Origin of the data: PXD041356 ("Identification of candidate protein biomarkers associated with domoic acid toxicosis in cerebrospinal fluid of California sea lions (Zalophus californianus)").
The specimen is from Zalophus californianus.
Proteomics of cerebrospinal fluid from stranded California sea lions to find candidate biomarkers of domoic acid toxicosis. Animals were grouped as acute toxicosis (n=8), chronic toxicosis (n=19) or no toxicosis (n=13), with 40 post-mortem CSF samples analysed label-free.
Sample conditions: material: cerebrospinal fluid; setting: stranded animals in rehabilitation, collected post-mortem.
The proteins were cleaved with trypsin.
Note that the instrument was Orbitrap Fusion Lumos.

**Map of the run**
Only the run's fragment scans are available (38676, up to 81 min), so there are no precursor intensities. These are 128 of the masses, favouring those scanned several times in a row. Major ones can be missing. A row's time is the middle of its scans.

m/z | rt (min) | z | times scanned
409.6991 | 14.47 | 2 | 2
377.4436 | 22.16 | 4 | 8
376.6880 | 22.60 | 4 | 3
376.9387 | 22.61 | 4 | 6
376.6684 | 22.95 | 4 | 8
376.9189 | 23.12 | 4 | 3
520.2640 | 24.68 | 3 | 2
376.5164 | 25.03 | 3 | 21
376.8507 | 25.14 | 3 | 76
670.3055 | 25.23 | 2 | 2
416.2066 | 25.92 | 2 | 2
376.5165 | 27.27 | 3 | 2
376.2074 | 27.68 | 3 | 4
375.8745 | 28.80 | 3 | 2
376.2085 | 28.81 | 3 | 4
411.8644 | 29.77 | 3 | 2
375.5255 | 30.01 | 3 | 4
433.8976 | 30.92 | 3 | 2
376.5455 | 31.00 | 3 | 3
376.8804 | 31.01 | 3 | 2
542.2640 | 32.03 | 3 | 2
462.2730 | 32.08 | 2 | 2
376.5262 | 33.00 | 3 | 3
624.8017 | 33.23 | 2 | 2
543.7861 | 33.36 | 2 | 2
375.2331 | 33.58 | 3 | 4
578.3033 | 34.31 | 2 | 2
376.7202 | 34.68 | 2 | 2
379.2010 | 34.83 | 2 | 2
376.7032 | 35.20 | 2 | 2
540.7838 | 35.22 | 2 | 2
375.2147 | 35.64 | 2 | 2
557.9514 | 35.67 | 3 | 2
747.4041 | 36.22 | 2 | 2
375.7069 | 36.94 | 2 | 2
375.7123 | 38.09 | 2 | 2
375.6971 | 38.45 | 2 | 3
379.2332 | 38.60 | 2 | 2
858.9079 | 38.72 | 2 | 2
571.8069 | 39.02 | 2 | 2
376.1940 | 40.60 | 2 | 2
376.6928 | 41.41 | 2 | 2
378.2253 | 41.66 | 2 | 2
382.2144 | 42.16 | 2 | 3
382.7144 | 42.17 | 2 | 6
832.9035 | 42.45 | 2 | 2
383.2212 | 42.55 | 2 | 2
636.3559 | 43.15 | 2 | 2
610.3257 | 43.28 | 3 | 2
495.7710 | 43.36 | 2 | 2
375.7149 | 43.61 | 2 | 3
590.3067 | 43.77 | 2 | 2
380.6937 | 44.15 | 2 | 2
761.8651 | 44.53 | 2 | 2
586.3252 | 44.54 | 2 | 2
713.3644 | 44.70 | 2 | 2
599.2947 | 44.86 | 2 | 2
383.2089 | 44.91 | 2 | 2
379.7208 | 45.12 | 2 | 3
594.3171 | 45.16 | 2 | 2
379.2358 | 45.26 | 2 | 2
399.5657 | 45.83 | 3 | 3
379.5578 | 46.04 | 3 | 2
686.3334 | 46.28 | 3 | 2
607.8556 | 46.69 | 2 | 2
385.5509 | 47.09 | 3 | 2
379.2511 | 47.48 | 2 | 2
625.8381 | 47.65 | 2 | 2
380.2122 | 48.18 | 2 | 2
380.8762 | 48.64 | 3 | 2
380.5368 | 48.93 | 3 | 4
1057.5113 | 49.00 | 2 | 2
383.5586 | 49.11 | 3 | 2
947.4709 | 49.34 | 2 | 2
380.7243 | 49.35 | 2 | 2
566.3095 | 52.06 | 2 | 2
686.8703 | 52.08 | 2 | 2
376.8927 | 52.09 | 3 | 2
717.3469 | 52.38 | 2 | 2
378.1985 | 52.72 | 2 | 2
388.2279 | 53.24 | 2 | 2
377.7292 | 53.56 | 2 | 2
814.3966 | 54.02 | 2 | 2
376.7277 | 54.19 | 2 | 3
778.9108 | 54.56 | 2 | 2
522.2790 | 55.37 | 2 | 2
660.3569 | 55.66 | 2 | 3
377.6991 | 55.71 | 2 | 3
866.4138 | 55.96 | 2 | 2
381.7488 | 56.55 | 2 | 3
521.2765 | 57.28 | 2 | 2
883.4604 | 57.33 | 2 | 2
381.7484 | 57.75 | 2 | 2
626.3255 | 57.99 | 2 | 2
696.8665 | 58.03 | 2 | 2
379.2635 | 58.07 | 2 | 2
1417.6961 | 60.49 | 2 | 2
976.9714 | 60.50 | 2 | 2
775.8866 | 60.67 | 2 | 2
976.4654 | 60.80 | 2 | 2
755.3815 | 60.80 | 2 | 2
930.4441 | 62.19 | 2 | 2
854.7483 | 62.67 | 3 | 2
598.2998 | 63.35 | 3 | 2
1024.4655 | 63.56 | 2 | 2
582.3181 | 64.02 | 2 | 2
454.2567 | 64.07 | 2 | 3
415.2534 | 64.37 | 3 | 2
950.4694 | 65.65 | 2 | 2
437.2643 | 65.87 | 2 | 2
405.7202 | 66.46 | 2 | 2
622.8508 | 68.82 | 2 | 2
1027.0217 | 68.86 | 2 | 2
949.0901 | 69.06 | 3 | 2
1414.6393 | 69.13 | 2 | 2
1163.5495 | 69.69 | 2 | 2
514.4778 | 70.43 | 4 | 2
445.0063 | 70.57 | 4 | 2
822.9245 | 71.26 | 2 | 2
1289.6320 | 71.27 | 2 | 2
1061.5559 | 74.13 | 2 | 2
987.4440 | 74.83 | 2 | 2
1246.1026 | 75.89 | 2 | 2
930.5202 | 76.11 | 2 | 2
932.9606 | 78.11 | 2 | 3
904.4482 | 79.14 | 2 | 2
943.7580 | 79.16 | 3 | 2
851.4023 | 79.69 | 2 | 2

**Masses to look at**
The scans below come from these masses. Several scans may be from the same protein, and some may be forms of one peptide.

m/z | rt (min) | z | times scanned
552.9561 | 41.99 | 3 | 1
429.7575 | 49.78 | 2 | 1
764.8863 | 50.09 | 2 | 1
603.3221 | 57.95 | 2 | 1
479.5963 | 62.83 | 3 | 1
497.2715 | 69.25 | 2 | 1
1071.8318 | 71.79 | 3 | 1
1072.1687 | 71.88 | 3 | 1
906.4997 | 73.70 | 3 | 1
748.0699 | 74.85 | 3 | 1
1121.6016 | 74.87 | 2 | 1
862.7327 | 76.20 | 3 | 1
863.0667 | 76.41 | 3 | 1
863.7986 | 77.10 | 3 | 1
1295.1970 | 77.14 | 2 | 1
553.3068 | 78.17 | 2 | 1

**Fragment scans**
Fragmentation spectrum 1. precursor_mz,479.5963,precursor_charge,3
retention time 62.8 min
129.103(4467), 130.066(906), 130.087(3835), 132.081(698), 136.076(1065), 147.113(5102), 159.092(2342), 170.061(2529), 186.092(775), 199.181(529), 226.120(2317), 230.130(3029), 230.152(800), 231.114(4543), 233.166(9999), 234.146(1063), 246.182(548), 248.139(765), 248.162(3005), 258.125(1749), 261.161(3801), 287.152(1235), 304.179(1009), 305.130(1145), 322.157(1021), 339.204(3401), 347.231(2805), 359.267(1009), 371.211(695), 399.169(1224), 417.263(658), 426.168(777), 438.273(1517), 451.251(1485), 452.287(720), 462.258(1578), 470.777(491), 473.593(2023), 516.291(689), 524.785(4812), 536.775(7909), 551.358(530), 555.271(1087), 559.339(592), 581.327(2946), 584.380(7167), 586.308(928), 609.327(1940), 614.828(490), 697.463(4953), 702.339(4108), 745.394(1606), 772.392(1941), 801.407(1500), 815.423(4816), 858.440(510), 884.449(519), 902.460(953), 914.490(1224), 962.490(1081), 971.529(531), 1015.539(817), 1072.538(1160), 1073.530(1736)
Match: QFLFRPWDVTK (99%)
Protein: Ubiquitin-like modifier-activating enzyme 1 (UBA1, A0A6J2E4P4)
Peaks accounted for: 147.113 y(1); 248.162 y(2); 347.231 y(3); 462.258 y(4); 745.394 y(6); 451.251 y(7) 2+; 524.785 y(8) 2+; 581.327 y(9) 2+; 129.103 y(1)-H2O; 130.087 y(1)-NH3; 230.152 y(2)-H2O; 258.125 b(2)-H2O; 371.211 b(3)-H2O; 1072.538 b(8)-H2O; 1073.530 b(8)-NH3; 536.775 b(8)-H2O 2+; 586.308 b(9)-H2O 2+; 248.139 a(2); 473.593 prec-H2O 3+; 399.169 internal PWD; 417.263 internal LFR; 555.271 internal RPWD; 159.092 immonium W

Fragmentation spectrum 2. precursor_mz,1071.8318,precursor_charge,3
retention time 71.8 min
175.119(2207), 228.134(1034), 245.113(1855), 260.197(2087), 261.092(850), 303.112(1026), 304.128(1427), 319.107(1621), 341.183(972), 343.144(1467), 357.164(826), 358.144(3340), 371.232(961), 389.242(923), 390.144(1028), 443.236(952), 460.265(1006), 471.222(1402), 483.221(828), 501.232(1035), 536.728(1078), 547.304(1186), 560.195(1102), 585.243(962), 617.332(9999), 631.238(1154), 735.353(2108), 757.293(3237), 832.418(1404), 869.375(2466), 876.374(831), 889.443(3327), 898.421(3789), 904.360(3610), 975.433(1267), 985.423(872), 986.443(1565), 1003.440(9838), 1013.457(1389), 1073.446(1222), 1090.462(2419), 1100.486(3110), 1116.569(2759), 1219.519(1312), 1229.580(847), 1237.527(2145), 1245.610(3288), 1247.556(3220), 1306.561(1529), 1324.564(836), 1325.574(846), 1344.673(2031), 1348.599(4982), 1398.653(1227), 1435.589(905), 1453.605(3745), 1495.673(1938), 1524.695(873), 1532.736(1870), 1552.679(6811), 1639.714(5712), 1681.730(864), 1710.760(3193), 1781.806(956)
Match: HGFENGDFVSFSEVQGMVELNGSQPMEIK at M+1 (99%)
Protein: Ubiquitin-like modifier-activating enzyme 1 (UBA1, A0A6J2E4P4)
Peaks accounted for: 260.197 y(2); 389.242 y(3); 617.332 y(5); 832.418 y(7); 889.443 y(8); 1116.569 y(10); 1245.610 y(11); 1344.673 y(12); 1532.736 y(14); 585.243 b(5); 757.293 b(7); 904.360 b(8); 1003.440 b(9); 1090.462 b(10); 1237.527 b(11); 1324.564 b(12); 1453.605 b(13); 1552.679 b(14); 869.375 b(16) 2+; 371.232 y(3)-H2O; 986.443 y(9)-NH3; 985.423 b(9)-H2O; 1073.446 b(10)-NH3; 536.728 b(10)-H2O 2+; 1219.519 b(11)-H2O; 1306.561 b(12)-H2O; 1435.589 b(13)-H2O; 975.433 b(18)-H2O 2+; 1524.695 b(28)-H2O 2+; 228.134 internal VQ; 261.092 internal ME; 358.144 internal PME; 1325.574 b(12) isotope

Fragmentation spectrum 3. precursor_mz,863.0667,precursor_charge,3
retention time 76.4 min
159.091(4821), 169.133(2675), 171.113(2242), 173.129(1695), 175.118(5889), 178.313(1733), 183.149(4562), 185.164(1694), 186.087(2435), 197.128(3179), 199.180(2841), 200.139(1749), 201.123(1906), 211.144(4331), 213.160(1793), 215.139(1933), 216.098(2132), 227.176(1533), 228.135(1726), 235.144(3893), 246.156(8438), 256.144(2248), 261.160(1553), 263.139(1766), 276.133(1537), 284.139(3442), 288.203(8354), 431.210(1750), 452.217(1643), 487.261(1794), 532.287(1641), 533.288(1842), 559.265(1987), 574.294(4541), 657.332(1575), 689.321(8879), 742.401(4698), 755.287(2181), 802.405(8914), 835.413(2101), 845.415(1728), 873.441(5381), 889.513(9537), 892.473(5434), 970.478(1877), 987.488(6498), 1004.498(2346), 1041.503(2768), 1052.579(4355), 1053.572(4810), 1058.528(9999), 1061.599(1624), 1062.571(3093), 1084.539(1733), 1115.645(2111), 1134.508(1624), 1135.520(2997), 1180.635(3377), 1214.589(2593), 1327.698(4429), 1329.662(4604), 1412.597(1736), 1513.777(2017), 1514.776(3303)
Match: VYDDDFFQNLDGVANALDNVDAR at M+1 (95%)
Protein: Ubiquitin-like modifier-activating enzyme 1 (UBA1, A0A6J2E4P4)
Peaks accounted for: 175.118 y(1); 246.156 y(2); 574.294 y(5); 689.321 y(6); 802.405 y(7); 873.441 y(8); 987.488 y(9); 1058.528 y(10); 263.139 b(2); 755.287 b(6); 1041.503 y(10)-NH3; 235.144 a(2); 228.135 internal GVA

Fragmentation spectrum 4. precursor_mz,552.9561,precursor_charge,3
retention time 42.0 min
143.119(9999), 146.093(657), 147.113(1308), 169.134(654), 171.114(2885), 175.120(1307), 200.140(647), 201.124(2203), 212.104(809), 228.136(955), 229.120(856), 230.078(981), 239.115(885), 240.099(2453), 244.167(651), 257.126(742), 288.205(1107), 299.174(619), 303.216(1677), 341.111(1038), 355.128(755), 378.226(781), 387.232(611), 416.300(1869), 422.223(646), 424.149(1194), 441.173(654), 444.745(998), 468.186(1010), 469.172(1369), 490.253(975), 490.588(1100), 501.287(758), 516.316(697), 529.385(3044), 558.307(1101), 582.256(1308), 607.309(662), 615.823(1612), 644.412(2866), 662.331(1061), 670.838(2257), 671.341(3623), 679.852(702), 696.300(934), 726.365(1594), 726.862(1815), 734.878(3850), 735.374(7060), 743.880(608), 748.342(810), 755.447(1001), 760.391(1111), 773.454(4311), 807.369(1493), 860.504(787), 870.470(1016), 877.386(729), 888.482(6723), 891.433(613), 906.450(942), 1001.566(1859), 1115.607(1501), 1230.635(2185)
Match: AVQQDNLDEDLIRK (99%)
Protein: Ubiquitin-like modifier-activating enzyme 1 (UBA1, A0A6J2E4P4)
Peaks accounted for: 147.113 y(1); 303.216 y(2); 416.300 y(3); 529.385 y(4); 644.412 y(5); 773.454 y(6); 387.232 y(6) 2+; 888.482 y(7); 444.745 y(7) 2+; 1001.566 y(8); 501.287 y(8) 2+; 1115.607 y(9); 558.307 y(9) 2+; 1230.635 y(10); 615.823 y(10) 2+; 679.852 y(11) 2+; 743.880 y(12) 2+; 171.114 b(2); 299.174 b(3); 200.140 y(3)-NH3 2+; 755.447 y(6)-H2O; 378.226 y(6)-H2O 2+; 870.470 y(7)-H2O; 607.309 y(10)-NH3 2+; 671.341 y(11)-NH3 2+; 734.878 y(12)-H2O 2+; 735.374 y(12)-NH3 2+; 143.119 a(2); 201.124 internal LD-CO; 228.136 internal VQ; 229.120 internal LD; 230.078 internal DN; 257.126 internal QQ

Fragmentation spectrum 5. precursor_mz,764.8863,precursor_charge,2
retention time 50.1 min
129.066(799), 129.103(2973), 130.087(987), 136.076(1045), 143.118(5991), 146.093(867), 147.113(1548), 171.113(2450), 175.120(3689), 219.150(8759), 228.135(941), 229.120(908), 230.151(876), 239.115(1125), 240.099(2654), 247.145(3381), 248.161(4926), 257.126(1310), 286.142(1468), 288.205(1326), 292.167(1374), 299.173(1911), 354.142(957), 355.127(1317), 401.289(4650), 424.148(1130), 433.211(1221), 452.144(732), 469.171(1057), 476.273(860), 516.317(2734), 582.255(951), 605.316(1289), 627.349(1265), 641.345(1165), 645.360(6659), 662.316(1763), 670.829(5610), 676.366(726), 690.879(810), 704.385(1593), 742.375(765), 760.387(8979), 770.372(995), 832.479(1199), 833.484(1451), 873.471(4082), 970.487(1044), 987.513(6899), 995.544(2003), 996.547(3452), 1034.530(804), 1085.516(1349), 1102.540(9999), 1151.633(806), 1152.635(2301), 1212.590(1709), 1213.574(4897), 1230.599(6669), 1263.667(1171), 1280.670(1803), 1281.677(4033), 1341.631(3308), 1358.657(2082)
Compared with scan 4, the neutral mass is about 128.09 Da lighter. Shared peaks include scan 4's b(2) and b(3). Moved by the same mass: that scan's y(3) to 288.205 (y(2) here), y(4) to 401.289 (y(3) here), y(5) to 516.317 (y(4) here), y(6) to 645.360 (y(5) here), y(7) to 760.387 (y(6) here).
Match: AVQQDNLDEDLIR (99%)
Protein: Ubiquitin-like modifier-activating enzyme 1 (UBA1, A0A6J2E4P4)
Peaks accounted for: 175.120 y(1); 288.205 y(2); 401.289 y(3); 516.317 y(4); 645.360 y(5); 760.387 y(6); 873.471 y(7); 987.513 y(8); 1102.540 y(9); 1230.599 y(10); 1358.657 y(11); 171.113 b(2); 299.173 b(3); 627.349 y(5)-H2O; 742.375 y(6)-H2O; 970.487 y(8)-NH3; 1085.516 y(9)-NH3; 1212.590 y(10)-H2O; 1213.574 y(10)-NH3; 1341.631 y(11)-NH3; 670.829 y(11)-H2O 2+; 143.118 a(2); 228.135 internal VQ; 229.120 internal LD; 257.126 internal QQ
Probably mixed in: FVEGVYKVELDTK, 2+, precursor 763.91. Ions: 147.113 y(1); 247.145 b(2); 248.161 y(2); 433.211 b(4); 476.273 y(4); 605.316 y(5); 704.385 y(6); 832.479 y(7); 995.544 y(8); 1151.633 y(10); 1280.670 y(11)

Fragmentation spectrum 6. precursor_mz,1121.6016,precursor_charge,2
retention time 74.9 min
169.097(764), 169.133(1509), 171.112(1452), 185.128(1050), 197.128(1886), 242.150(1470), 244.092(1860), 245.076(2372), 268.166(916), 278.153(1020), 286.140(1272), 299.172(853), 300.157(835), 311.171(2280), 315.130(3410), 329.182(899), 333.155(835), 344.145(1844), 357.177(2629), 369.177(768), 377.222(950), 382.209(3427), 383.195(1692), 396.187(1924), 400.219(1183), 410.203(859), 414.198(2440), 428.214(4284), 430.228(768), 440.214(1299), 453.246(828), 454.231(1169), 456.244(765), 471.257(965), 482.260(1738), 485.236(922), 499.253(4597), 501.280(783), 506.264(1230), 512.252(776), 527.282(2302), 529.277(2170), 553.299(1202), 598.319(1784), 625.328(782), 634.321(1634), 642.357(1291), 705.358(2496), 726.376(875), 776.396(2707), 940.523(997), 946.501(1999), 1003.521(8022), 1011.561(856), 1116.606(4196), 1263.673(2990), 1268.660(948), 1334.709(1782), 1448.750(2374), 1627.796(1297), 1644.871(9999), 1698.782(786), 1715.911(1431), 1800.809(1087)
Match: VAAGDLAPVNAFIGGLAAQEVMK (99%)
Protein: Ubiquitin-like modifier-activating enzyme 1 (UBA1, A0A6J2E4P4)
Peaks accounted for: 278.153 y(2); 377.222 y(3); 506.264 y(4); 634.321 y(5); 705.358 y(6); 776.396 y(7); 946.501 y(9); 1003.521 y(10); 1116.606 y(11); 1263.673 y(12); 1334.709 y(13); 1448.750 y(14); 1644.871 y(16); 1715.911 y(17); 171.112 b(2); 242.150 b(3); 299.172 b(4); 414.198 b(5); 527.282 b(6); 598.319 b(7); 396.187 b(5)-H2O; 169.097 internal AP; 169.133 internal PV-CO; 185.128 internal LA; 197.128 internal PV; 244.092 internal AGD; 268.166 internal APV; 286.140 internal GDL; 300.157 internal DLA; 311.171 internal PVN; 315.130 internal AAGD; 333.155 internal NAF; 357.177 internal QEV; 382.209 internal APVN; 428.214 internal AQEV; 529.277 internal PVNAF; 642.357 internal PVNAFI

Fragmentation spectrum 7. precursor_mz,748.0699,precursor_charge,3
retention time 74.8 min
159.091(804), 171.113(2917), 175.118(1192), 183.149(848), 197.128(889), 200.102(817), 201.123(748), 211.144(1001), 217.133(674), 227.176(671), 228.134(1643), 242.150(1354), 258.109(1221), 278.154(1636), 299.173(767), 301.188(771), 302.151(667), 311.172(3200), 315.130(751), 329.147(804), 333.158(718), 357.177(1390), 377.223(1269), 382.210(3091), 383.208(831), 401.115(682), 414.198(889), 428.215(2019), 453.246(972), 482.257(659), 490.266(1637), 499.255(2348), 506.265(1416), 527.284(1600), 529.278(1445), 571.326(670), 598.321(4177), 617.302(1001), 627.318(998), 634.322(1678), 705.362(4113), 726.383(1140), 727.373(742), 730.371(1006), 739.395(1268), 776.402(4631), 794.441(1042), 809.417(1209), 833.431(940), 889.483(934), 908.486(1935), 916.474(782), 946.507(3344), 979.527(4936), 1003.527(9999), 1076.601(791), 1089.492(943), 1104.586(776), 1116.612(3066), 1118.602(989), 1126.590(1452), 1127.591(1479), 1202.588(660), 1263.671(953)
Same neutral mass as scan 6, at another charge and at about the same time. Recurring here: scan 6's y(4), y(5), y(6), y(7), y(9), y(10), y(11) and y(12).
Match: VAAGDLAPVNAFIGGLAAQEVMK (99%)
Protein: Ubiquitin-like modifier-activating enzyme 1 (UBA1, A0A6J2E4P4)
Peaks accounted for: 278.154 y(2); 377.223 y(3); 506.265 y(4); 634.322 y(5); 705.362 y(6); 776.402 y(7); 889.483 y(8); 946.507 y(9); 1003.527 y(10); 1116.612 y(11); 1263.671 y(12); 171.113 b(2); 242.150 b(3); 299.173 b(4); 414.198 b(5); 527.284 b(6); 598.321 b(7); 794.441 b(9); 908.486 b(10); 979.527 b(11); 1126.590 b(12); 617.302 y(5)-NH3; 197.128 internal PV; 200.102 internal AQ; 228.134 internal IGG; 258.109 internal QE; 311.172 internal PVN; 315.130 internal AAGD; 329.147 internal AQE; 333.158 internal NAF; 357.177 internal QEV; 382.210 internal APVN; 428.215 internal AQEV; 529.278 internal PVNAF; 1127.591 b(12) isotope

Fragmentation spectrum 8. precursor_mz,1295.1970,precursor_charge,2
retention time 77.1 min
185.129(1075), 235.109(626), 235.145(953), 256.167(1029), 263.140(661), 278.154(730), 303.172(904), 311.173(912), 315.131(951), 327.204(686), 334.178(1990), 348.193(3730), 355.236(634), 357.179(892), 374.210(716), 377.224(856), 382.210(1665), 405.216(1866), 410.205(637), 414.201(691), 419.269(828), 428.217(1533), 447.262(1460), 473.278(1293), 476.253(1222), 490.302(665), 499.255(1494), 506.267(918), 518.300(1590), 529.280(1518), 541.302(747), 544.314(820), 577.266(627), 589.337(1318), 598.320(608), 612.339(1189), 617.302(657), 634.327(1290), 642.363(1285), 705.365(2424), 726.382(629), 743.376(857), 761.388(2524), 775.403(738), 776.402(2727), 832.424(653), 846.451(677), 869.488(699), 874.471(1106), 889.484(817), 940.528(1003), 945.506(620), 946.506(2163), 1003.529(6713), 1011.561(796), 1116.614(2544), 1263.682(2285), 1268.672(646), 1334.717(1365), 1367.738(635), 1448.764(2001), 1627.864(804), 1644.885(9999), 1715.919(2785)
Relative to scan 6, the neutral mass is about 347.19 Da heavier. Recurring here: scan 6's y(9), y(10), y(11), y(12), y(13), y(14), y(16) and y(17). Moved by the same mass: that scan's b(2) to 518.300 (b(5) here), b(3) to 589.337 (b(6) here), b(5) to 761.388 (b(8) here), b(6) to 874.471 (b(9) here), b(7) to 945.506 (b(10) here).
Match: LAYVAAGDLAPVNAFIGGLAAQEVMK (99%)
Protein: Ubiquitin-like modifier-activating enzyme 1 (UBA1, A0A6J2E4P4)
Peaks accounted for: 278.154 y(2); 377.224 y(3); 506.267 y(4); 634.327 y(5); 705.365 y(6); 776.402 y(7); 889.484 y(8); 946.506 y(9); 1003.529 y(10); 1116.614 y(11); 1263.682 y(12); 1334.717 y(13); 1448.764 y(14); 1644.885 y(16); 1715.919 y(17); 185.129 b(2); 348.193 b(3); 447.262 b(4); 518.300 b(5); 589.337 b(6); 761.388 b(8); 874.471 b(9); 945.506 b(10); 617.302 y(5)-NH3; 1627.864 y(16)-NH3; 743.376 b(8)-H2O; 419.269 a(4); 490.302 a(5); 235.109 internal AY; 235.145 internal YV-CO; 256.167 internal LAA; 263.140 internal YV; 311.173 internal PVN; 315.131 internal AAGD; 334.178 internal AYV; 357.179 internal QEV; 382.210 internal APVN; 405.216 internal AYVA; 428.217 internal AQEV; 529.280 internal PVNAF; 642.363 internal PVNAFI

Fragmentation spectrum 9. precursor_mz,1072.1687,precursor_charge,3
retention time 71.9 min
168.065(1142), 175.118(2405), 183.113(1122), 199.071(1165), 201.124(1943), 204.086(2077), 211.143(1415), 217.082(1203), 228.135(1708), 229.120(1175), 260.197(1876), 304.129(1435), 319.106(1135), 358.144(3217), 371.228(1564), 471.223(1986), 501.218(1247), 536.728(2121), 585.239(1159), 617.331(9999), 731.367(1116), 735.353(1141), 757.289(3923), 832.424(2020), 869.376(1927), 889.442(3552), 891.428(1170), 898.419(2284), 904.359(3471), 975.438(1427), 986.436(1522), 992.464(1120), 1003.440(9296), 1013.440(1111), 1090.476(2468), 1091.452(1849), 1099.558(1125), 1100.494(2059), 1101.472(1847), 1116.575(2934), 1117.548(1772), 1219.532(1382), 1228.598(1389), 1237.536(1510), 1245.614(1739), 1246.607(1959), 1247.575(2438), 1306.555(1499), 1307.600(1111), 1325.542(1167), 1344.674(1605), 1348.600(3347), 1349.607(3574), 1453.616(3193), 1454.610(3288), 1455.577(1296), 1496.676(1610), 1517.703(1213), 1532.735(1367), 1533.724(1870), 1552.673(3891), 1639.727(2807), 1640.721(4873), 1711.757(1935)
Match: HGFENGDFVSFSEVQGMVELNGSQPMEIK at M+2 (99%)
Protein: Ubiquitin-like modifier-activating enzyme 1 (UBA1, A0A6J2E4P4)
Peaks accounted for: 260.197 y(2); 617.331 y(5); 832.424 y(7); 889.442 y(8); 1116.575 y(10); 1245.614 y(11); 1344.674 y(12); 1532.735 y(14); 1228.598 y(22) 2+; 585.239 b(5); 757.289 b(7); 904.359 b(8); 1003.440 b(9); 1090.476 b(10); 1237.536 b(11); 1453.616 b(13); 1552.673 b(14); 869.376 b(16) 2+; 371.228 y(3)-H2O; 1099.558 y(10)-NH3; 536.728 b(10)-H2O 2+; 1219.532 b(11)-H2O; 1306.555 b(12)-H2O; 975.438 b(18)-H2O 2+; 199.071 internal SE-H2O; 201.124 internal EV-CO; 217.082 internal SE; 228.135 internal VQ; 229.120 internal EV; 358.144 internal PME; 1246.607 y(11) isotope; 1454.610 b(13) isotope

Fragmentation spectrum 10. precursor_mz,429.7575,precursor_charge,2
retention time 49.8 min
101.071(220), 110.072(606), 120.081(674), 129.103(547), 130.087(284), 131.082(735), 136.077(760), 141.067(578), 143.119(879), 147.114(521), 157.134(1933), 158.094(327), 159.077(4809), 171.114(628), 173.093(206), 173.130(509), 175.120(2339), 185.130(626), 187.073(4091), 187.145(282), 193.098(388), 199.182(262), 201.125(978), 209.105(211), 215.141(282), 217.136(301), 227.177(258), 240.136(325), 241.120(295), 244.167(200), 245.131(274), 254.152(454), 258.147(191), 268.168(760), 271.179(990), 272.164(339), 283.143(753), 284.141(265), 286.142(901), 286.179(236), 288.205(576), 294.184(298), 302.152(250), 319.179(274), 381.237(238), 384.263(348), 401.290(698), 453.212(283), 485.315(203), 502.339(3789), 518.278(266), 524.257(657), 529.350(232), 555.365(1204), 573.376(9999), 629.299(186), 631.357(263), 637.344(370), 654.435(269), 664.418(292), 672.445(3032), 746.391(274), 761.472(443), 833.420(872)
Match: DAVATLLR (99%)
Protein: Ubiquitin-like modifier-activating enzyme 1 (UBA1, A0A6J2E4P4)
Peaks accounted for: 175.120 y(1); 288.205 y(2); 401.290 y(3); 502.339 y(4); 573.376 y(5); 672.445 y(6); 187.073 b(2); 286.142 b(3); 158.094 y(1)-NH3; 271.179 y(2)-NH3; 384.263 y(3)-NH3; 485.315 y(4)-NH3; 555.365 y(5)-H2O; 654.435 y(6)-H2O; 159.077 a(2); 258.147 a(3); 143.119 internal AV-CO; 171.114 internal AV; 173.093 internal AT; 187.145 internal TL-CO; 199.182 internal LL-CO; 215.141 internal TL; 227.177 internal LL; 254.152 internal VAT-H2O; 268.168 internal ATL-H2O; 272.164 internal VAT; 286.179 internal ATL

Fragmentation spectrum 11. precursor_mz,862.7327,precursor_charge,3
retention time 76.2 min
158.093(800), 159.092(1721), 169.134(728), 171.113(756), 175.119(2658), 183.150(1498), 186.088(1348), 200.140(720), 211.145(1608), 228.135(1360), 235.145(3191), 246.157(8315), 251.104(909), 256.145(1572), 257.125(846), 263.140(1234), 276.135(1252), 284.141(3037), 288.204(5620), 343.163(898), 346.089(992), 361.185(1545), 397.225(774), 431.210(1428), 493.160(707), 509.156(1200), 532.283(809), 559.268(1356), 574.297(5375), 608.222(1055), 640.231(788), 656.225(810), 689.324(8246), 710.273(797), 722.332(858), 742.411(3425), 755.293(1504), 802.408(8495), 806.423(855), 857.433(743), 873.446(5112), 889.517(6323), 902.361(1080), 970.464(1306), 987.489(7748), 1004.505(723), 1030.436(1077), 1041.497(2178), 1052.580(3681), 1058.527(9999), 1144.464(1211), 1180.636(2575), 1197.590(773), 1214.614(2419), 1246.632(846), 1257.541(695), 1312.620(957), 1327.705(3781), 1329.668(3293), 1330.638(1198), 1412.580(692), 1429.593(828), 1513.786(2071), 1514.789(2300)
Match: VYDDDFFQNLDGVANALDNVDAR (99%)
Protein: Ubiquitin-like modifier-activating enzyme 1 (UBA1, A0A6J2E4P4)
Peaks accounted for: 175.119 y(1); 246.157 y(2); 361.185 y(3); 574.297 y(5); 689.324 y(6); 802.408 y(7); 873.446 y(8); 987.489 y(9); 1058.527 y(10); 1214.614 y(12); 263.140 b(2); 608.222 b(5); 755.293 b(6); 902.361 b(7); 1144.464 b(9); 1257.541 b(10); 1429.593 b(12); 158.093 y(1)-NH3; 970.464 y(9)-NH3; 1041.497 y(10)-NH3; 1197.590 y(12)-NH3; 1312.620 y(13)-NH3; 1412.580 b(12)-NH3; 235.145 a(2); 171.113 internal VA; 186.088 internal AN; 200.140 internal NL-CO; 228.135 internal NL; 257.125 internal ANA; 276.135 internal FQ; 343.163 internal NLD; 346.089 internal DDD; 493.160 internal DDDF; 509.156 internal YDDD

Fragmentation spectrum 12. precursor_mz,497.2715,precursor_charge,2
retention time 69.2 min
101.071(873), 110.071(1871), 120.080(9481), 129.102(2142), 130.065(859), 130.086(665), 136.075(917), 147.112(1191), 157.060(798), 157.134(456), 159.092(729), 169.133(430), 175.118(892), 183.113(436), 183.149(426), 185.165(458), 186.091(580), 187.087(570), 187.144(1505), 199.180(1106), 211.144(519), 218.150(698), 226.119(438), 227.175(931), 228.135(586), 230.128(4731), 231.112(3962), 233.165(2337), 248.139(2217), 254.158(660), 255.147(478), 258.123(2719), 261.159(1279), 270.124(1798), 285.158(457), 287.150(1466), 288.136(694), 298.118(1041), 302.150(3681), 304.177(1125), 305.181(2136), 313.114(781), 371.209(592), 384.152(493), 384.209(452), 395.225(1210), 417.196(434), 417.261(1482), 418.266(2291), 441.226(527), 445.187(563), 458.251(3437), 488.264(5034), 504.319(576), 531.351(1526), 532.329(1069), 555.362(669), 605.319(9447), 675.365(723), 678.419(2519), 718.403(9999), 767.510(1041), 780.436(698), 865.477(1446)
Match: QFLFRPW (99%)
Protein: Ubiquitin-like modifier-activating enzyme 1 (UBA1, A0A6J2E4P4)
Peaks accounted for: 302.150 y(2); 458.251 y(3); 605.319 y(4); 718.403 y(5); 865.477 y(6); 395.225 b(6) 2+; 187.087 y(1)-H2O; 441.226 y(3)-NH3; 258.123 b(2)-H2O; 371.209 b(3)-H2O; 675.365 b(5)-NH3; 101.071 a(1); 248.139 a(2); 488.264 prec-H2O 2+; 233.165 internal FL-CO; 261.159 internal FL; 304.177 internal FR; 417.261 internal LFR; 120.080 immonium F; 159.092 immonium W

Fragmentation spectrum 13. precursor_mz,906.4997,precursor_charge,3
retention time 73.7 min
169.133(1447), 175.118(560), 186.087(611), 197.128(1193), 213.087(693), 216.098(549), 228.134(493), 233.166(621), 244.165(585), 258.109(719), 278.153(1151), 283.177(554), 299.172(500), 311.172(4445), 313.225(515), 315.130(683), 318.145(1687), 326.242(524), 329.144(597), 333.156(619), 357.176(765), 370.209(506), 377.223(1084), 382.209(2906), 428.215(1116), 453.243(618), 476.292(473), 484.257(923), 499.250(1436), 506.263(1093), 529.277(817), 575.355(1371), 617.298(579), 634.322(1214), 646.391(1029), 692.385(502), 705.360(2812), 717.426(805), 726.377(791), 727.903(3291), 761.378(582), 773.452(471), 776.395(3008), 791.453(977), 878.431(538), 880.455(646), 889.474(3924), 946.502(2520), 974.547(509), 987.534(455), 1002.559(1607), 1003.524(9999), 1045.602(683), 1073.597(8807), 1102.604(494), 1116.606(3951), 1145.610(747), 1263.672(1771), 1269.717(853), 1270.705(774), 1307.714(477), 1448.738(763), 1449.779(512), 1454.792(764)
Relative to scan 8, this peptide measures about 128.10 Da heavier. The peaks in common include scan 8's y(4), y(5), y(6), y(7), y(9), y(10), y(11) and y(12). Moved by the same mass: that scan's b(2) to 313.225 (b(3) here), b(3) to 476.292 (b(4) here), b(4) to 575.355 (b(5) here), b(5) to 646.391 (b(6) here), b(6) to 717.426 (b(7) here).
Match: KLAYVAAGDLAPVNAFIGGLAAQEVMK (99%)
Protein: Ubiquitin-like modifier-activating enzyme 1 (UBA1, A0A6J2E4P4)
Peaks accounted for: 278.153 y(2); 377.223 y(3); 506.263 y(4); 634.322 y(5); 705.360 y(6); 776.395 y(7); 946.502 y(9); 1003.524 y(10); 1116.606 y(11); 1263.672 y(12); 313.225 b(3); 476.292 b(4); 575.355 b(5); 646.391 b(6); 717.426 b(7); 889.474 b(9); 1002.559 b(10); 1073.597 b(11); 1269.717 b(13); 692.385 b(14) 2+; 1454.792 b(15); 727.903 b(15) 2+; 617.298 y(5)-NH3; 1045.602 a(11); 169.133 internal PV-CO; 186.087 internal NA; 197.128 internal PV; 228.134 internal IGG; 258.109 internal QE; 299.172 internal VAAG; 311.172 internal PVN; 315.130 internal AAGD; 329.144 internal AQE; 333.156 internal NAF; 357.176 internal QEV; 382.209 internal APVN; 428.215 internal AQEV; 529.277 internal PVNAF

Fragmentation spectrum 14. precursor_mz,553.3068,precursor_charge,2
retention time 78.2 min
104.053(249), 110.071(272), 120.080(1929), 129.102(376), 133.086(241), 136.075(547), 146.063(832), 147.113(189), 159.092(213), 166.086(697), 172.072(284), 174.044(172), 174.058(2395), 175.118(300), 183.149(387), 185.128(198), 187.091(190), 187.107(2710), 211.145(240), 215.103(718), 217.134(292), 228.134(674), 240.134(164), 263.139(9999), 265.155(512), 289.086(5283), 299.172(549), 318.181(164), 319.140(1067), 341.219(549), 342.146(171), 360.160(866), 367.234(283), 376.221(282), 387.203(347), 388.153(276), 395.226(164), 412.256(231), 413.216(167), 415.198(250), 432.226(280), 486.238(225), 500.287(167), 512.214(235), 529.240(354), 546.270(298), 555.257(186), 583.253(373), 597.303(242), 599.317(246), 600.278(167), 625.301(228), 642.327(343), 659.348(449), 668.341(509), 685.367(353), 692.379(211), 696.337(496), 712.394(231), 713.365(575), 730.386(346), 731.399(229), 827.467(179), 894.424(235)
Match: NGFLNLALPF (99%)
Protein: Ubiquitin-like modifier-activating enzyme 1 (UBA1, A0A6J2E4P4)
Peaks accounted for: 166.086 y(1); 263.139 y(2); 376.221 y(3); 172.072 b(2); 319.140 b(3); 432.226 b(4); 546.270 b(5); 659.348 b(6); 730.386 b(7); 415.198 b(4)-NH3; 529.240 b(5)-NH3; 642.327 b(6)-NH3; 713.365 b(7)-NH3; 183.149 internal LP-CO; 185.128 internal LA; 211.145 internal LP; 228.134 internal LN; 299.172 internal NLA; 318.181 internal GFL; 341.219 internal LNL; 412.256 internal LNLA; 120.080 immonium F

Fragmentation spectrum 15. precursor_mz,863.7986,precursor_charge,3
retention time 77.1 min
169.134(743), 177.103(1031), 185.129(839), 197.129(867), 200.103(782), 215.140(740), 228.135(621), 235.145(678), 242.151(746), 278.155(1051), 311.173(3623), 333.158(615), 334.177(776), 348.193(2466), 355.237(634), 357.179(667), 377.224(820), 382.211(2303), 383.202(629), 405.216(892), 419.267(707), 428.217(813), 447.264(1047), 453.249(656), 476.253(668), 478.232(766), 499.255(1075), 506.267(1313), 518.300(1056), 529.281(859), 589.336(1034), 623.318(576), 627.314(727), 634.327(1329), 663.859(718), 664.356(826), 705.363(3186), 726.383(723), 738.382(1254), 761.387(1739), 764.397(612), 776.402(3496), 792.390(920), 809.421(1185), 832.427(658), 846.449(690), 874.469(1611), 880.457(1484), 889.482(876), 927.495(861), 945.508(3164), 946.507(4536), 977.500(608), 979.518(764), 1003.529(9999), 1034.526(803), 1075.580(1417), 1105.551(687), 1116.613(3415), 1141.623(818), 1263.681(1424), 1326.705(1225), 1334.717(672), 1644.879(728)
Same neutral mass as scan 8, in a different charge state and at about the same time. Shared peaks include scan 8's y(7), y(8), y(9), y(10), y(11), y(12), y(13) and y(16).
Match: LAYVAAGDLAPVNAFIGGLAAQEVMK (99%)
Protein: Ubiquitin-like modifier-activating enzyme 1 (UBA1, A0A6J2E4P4)
Peaks accounted for: 278.155 y(2); 377.224 y(3); 506.267 y(4); 634.327 y(5); 705.363 y(6); 776.402 y(7); 889.482 y(8); 946.507 y(9); 1003.529 y(10); 1116.613 y(11); 1263.681 y(12); 1334.717 y(13); 1644.879 y(16); 185.129 b(2); 348.193 b(3); 447.264 b(4); 518.300 b(5); 589.336 b(6); 761.387 b(8); 874.469 b(9); 945.508 b(10); 1141.623 b(12); 1326.705 b(14); 927.495 b(10)-H2O; 419.267 a(4); 169.134 internal PV-CO; 197.129 internal PV; 200.103 internal AQ; 228.135 internal IGG; 242.151 internal VAA; 311.173 internal PVN; 333.158 internal NAF; 334.177 internal AYV; 357.179 internal QEV; 382.211 internal APVN; 405.216 internal AYVA; 428.217 internal AQEV; 529.281 internal PVNAF

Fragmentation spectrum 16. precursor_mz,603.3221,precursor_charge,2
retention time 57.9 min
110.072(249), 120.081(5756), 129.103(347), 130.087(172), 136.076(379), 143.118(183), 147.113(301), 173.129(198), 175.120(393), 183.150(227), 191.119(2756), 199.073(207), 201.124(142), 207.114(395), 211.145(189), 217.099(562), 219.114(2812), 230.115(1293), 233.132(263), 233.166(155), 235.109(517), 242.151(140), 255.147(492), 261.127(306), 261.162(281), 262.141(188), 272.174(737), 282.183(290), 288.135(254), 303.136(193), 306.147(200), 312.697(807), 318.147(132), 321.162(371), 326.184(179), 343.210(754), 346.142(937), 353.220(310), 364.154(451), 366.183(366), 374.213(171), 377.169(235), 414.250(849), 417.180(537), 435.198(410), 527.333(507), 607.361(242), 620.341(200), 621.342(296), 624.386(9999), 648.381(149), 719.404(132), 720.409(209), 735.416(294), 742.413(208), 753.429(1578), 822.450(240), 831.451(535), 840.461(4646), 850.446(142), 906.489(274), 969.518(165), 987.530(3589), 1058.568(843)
Match: FAFSEPLAAPR (99%)
Protein: Ubiquitin-like modifier-activating enzyme 1 (UBA1, A0A6J2E4P4)
Peaks accounted for: 175.120 y(1); 272.174 y(2); 343.210 y(3); 414.250 y(4); 527.333 y(5); 624.386 y(6); 312.697 y(6) 2+; 753.429 y(7); 840.461 y(8); 987.530 y(9); 1058.568 y(10); 219.114 b(2); 366.183 b(3); 255.147 y(2)-NH3; 326.184 y(3)-NH3; 607.361 y(6)-NH3; 735.416 y(7)-H2O; 822.450 y(8)-H2O; 969.518 y(9)-H2O; 191.119 a(2); 183.150 internal PL-CO; 207.114 internal FS-CO; 211.145 internal PL; 217.099 internal FS-H2O; 235.109 internal FS; 282.183 internal PLA; 288.135 internal AFS-H2O; 306.147 internal AFS; 346.142 internal FSE-H2O; 353.220 internal PLAA; 364.154 internal FSE; 120.081 immonium F

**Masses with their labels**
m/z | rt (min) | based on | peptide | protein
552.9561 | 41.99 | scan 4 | AVQQDNLDEDLIRK | UBA1
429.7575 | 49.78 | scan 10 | DAVATLLR | UBA1
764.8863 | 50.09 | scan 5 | AVQQDNLDEDLIR | UBA1
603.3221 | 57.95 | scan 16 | FAFSEPLAAPR | UBA1
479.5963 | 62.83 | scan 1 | QFLFRPWDVTK | UBA1
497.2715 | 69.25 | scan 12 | QFLFRPW | UBA1
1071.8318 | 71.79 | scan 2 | HGFENGDFVSFSEVQGMVELNGSQPMEIK at M+1 | UBA1
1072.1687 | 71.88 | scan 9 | HGFENGDFVSFSEVQGMVELNGSQPMEIK at M+2 | UBA1
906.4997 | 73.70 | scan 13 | KLAYVAAGDLAPVNAFIGGLAAQEVMK | UBA1
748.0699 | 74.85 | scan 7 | VAAGDLAPVNAFIGGLAAQEVMK | UBA1
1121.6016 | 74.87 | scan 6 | VAAGDLAPVNAFIGGLAAQEVMK | UBA1
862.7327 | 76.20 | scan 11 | VYDDDFFQNLDGVANALDNVDAR | UBA1
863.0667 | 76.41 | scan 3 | VYDDDFFQNLDGVANALDNVDAR at M+1 | UBA1
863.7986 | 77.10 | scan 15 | LAYVAAGDLAPVNAFIGGLAAQEVMK | UBA1
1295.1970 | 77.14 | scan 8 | LAYVAAGDLAPVNAFIGGLAAQEVMK | UBA1
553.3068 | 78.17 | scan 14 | NGFLNLALPF | UBA1

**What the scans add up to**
- Scans 1, 2, 3, 4, 5, 6, 7, 8, 9, 10, 11, 12, 13, 14, 15 and 16: 12 peptides of Ubiquitin-like modifier-activating enzyme 1 (UBA1, A0A6J2E4P4). These scans cover residues 240-268, 372-411, 516-526, 559-581, 785-792 and 924-944 of its 1058 residues.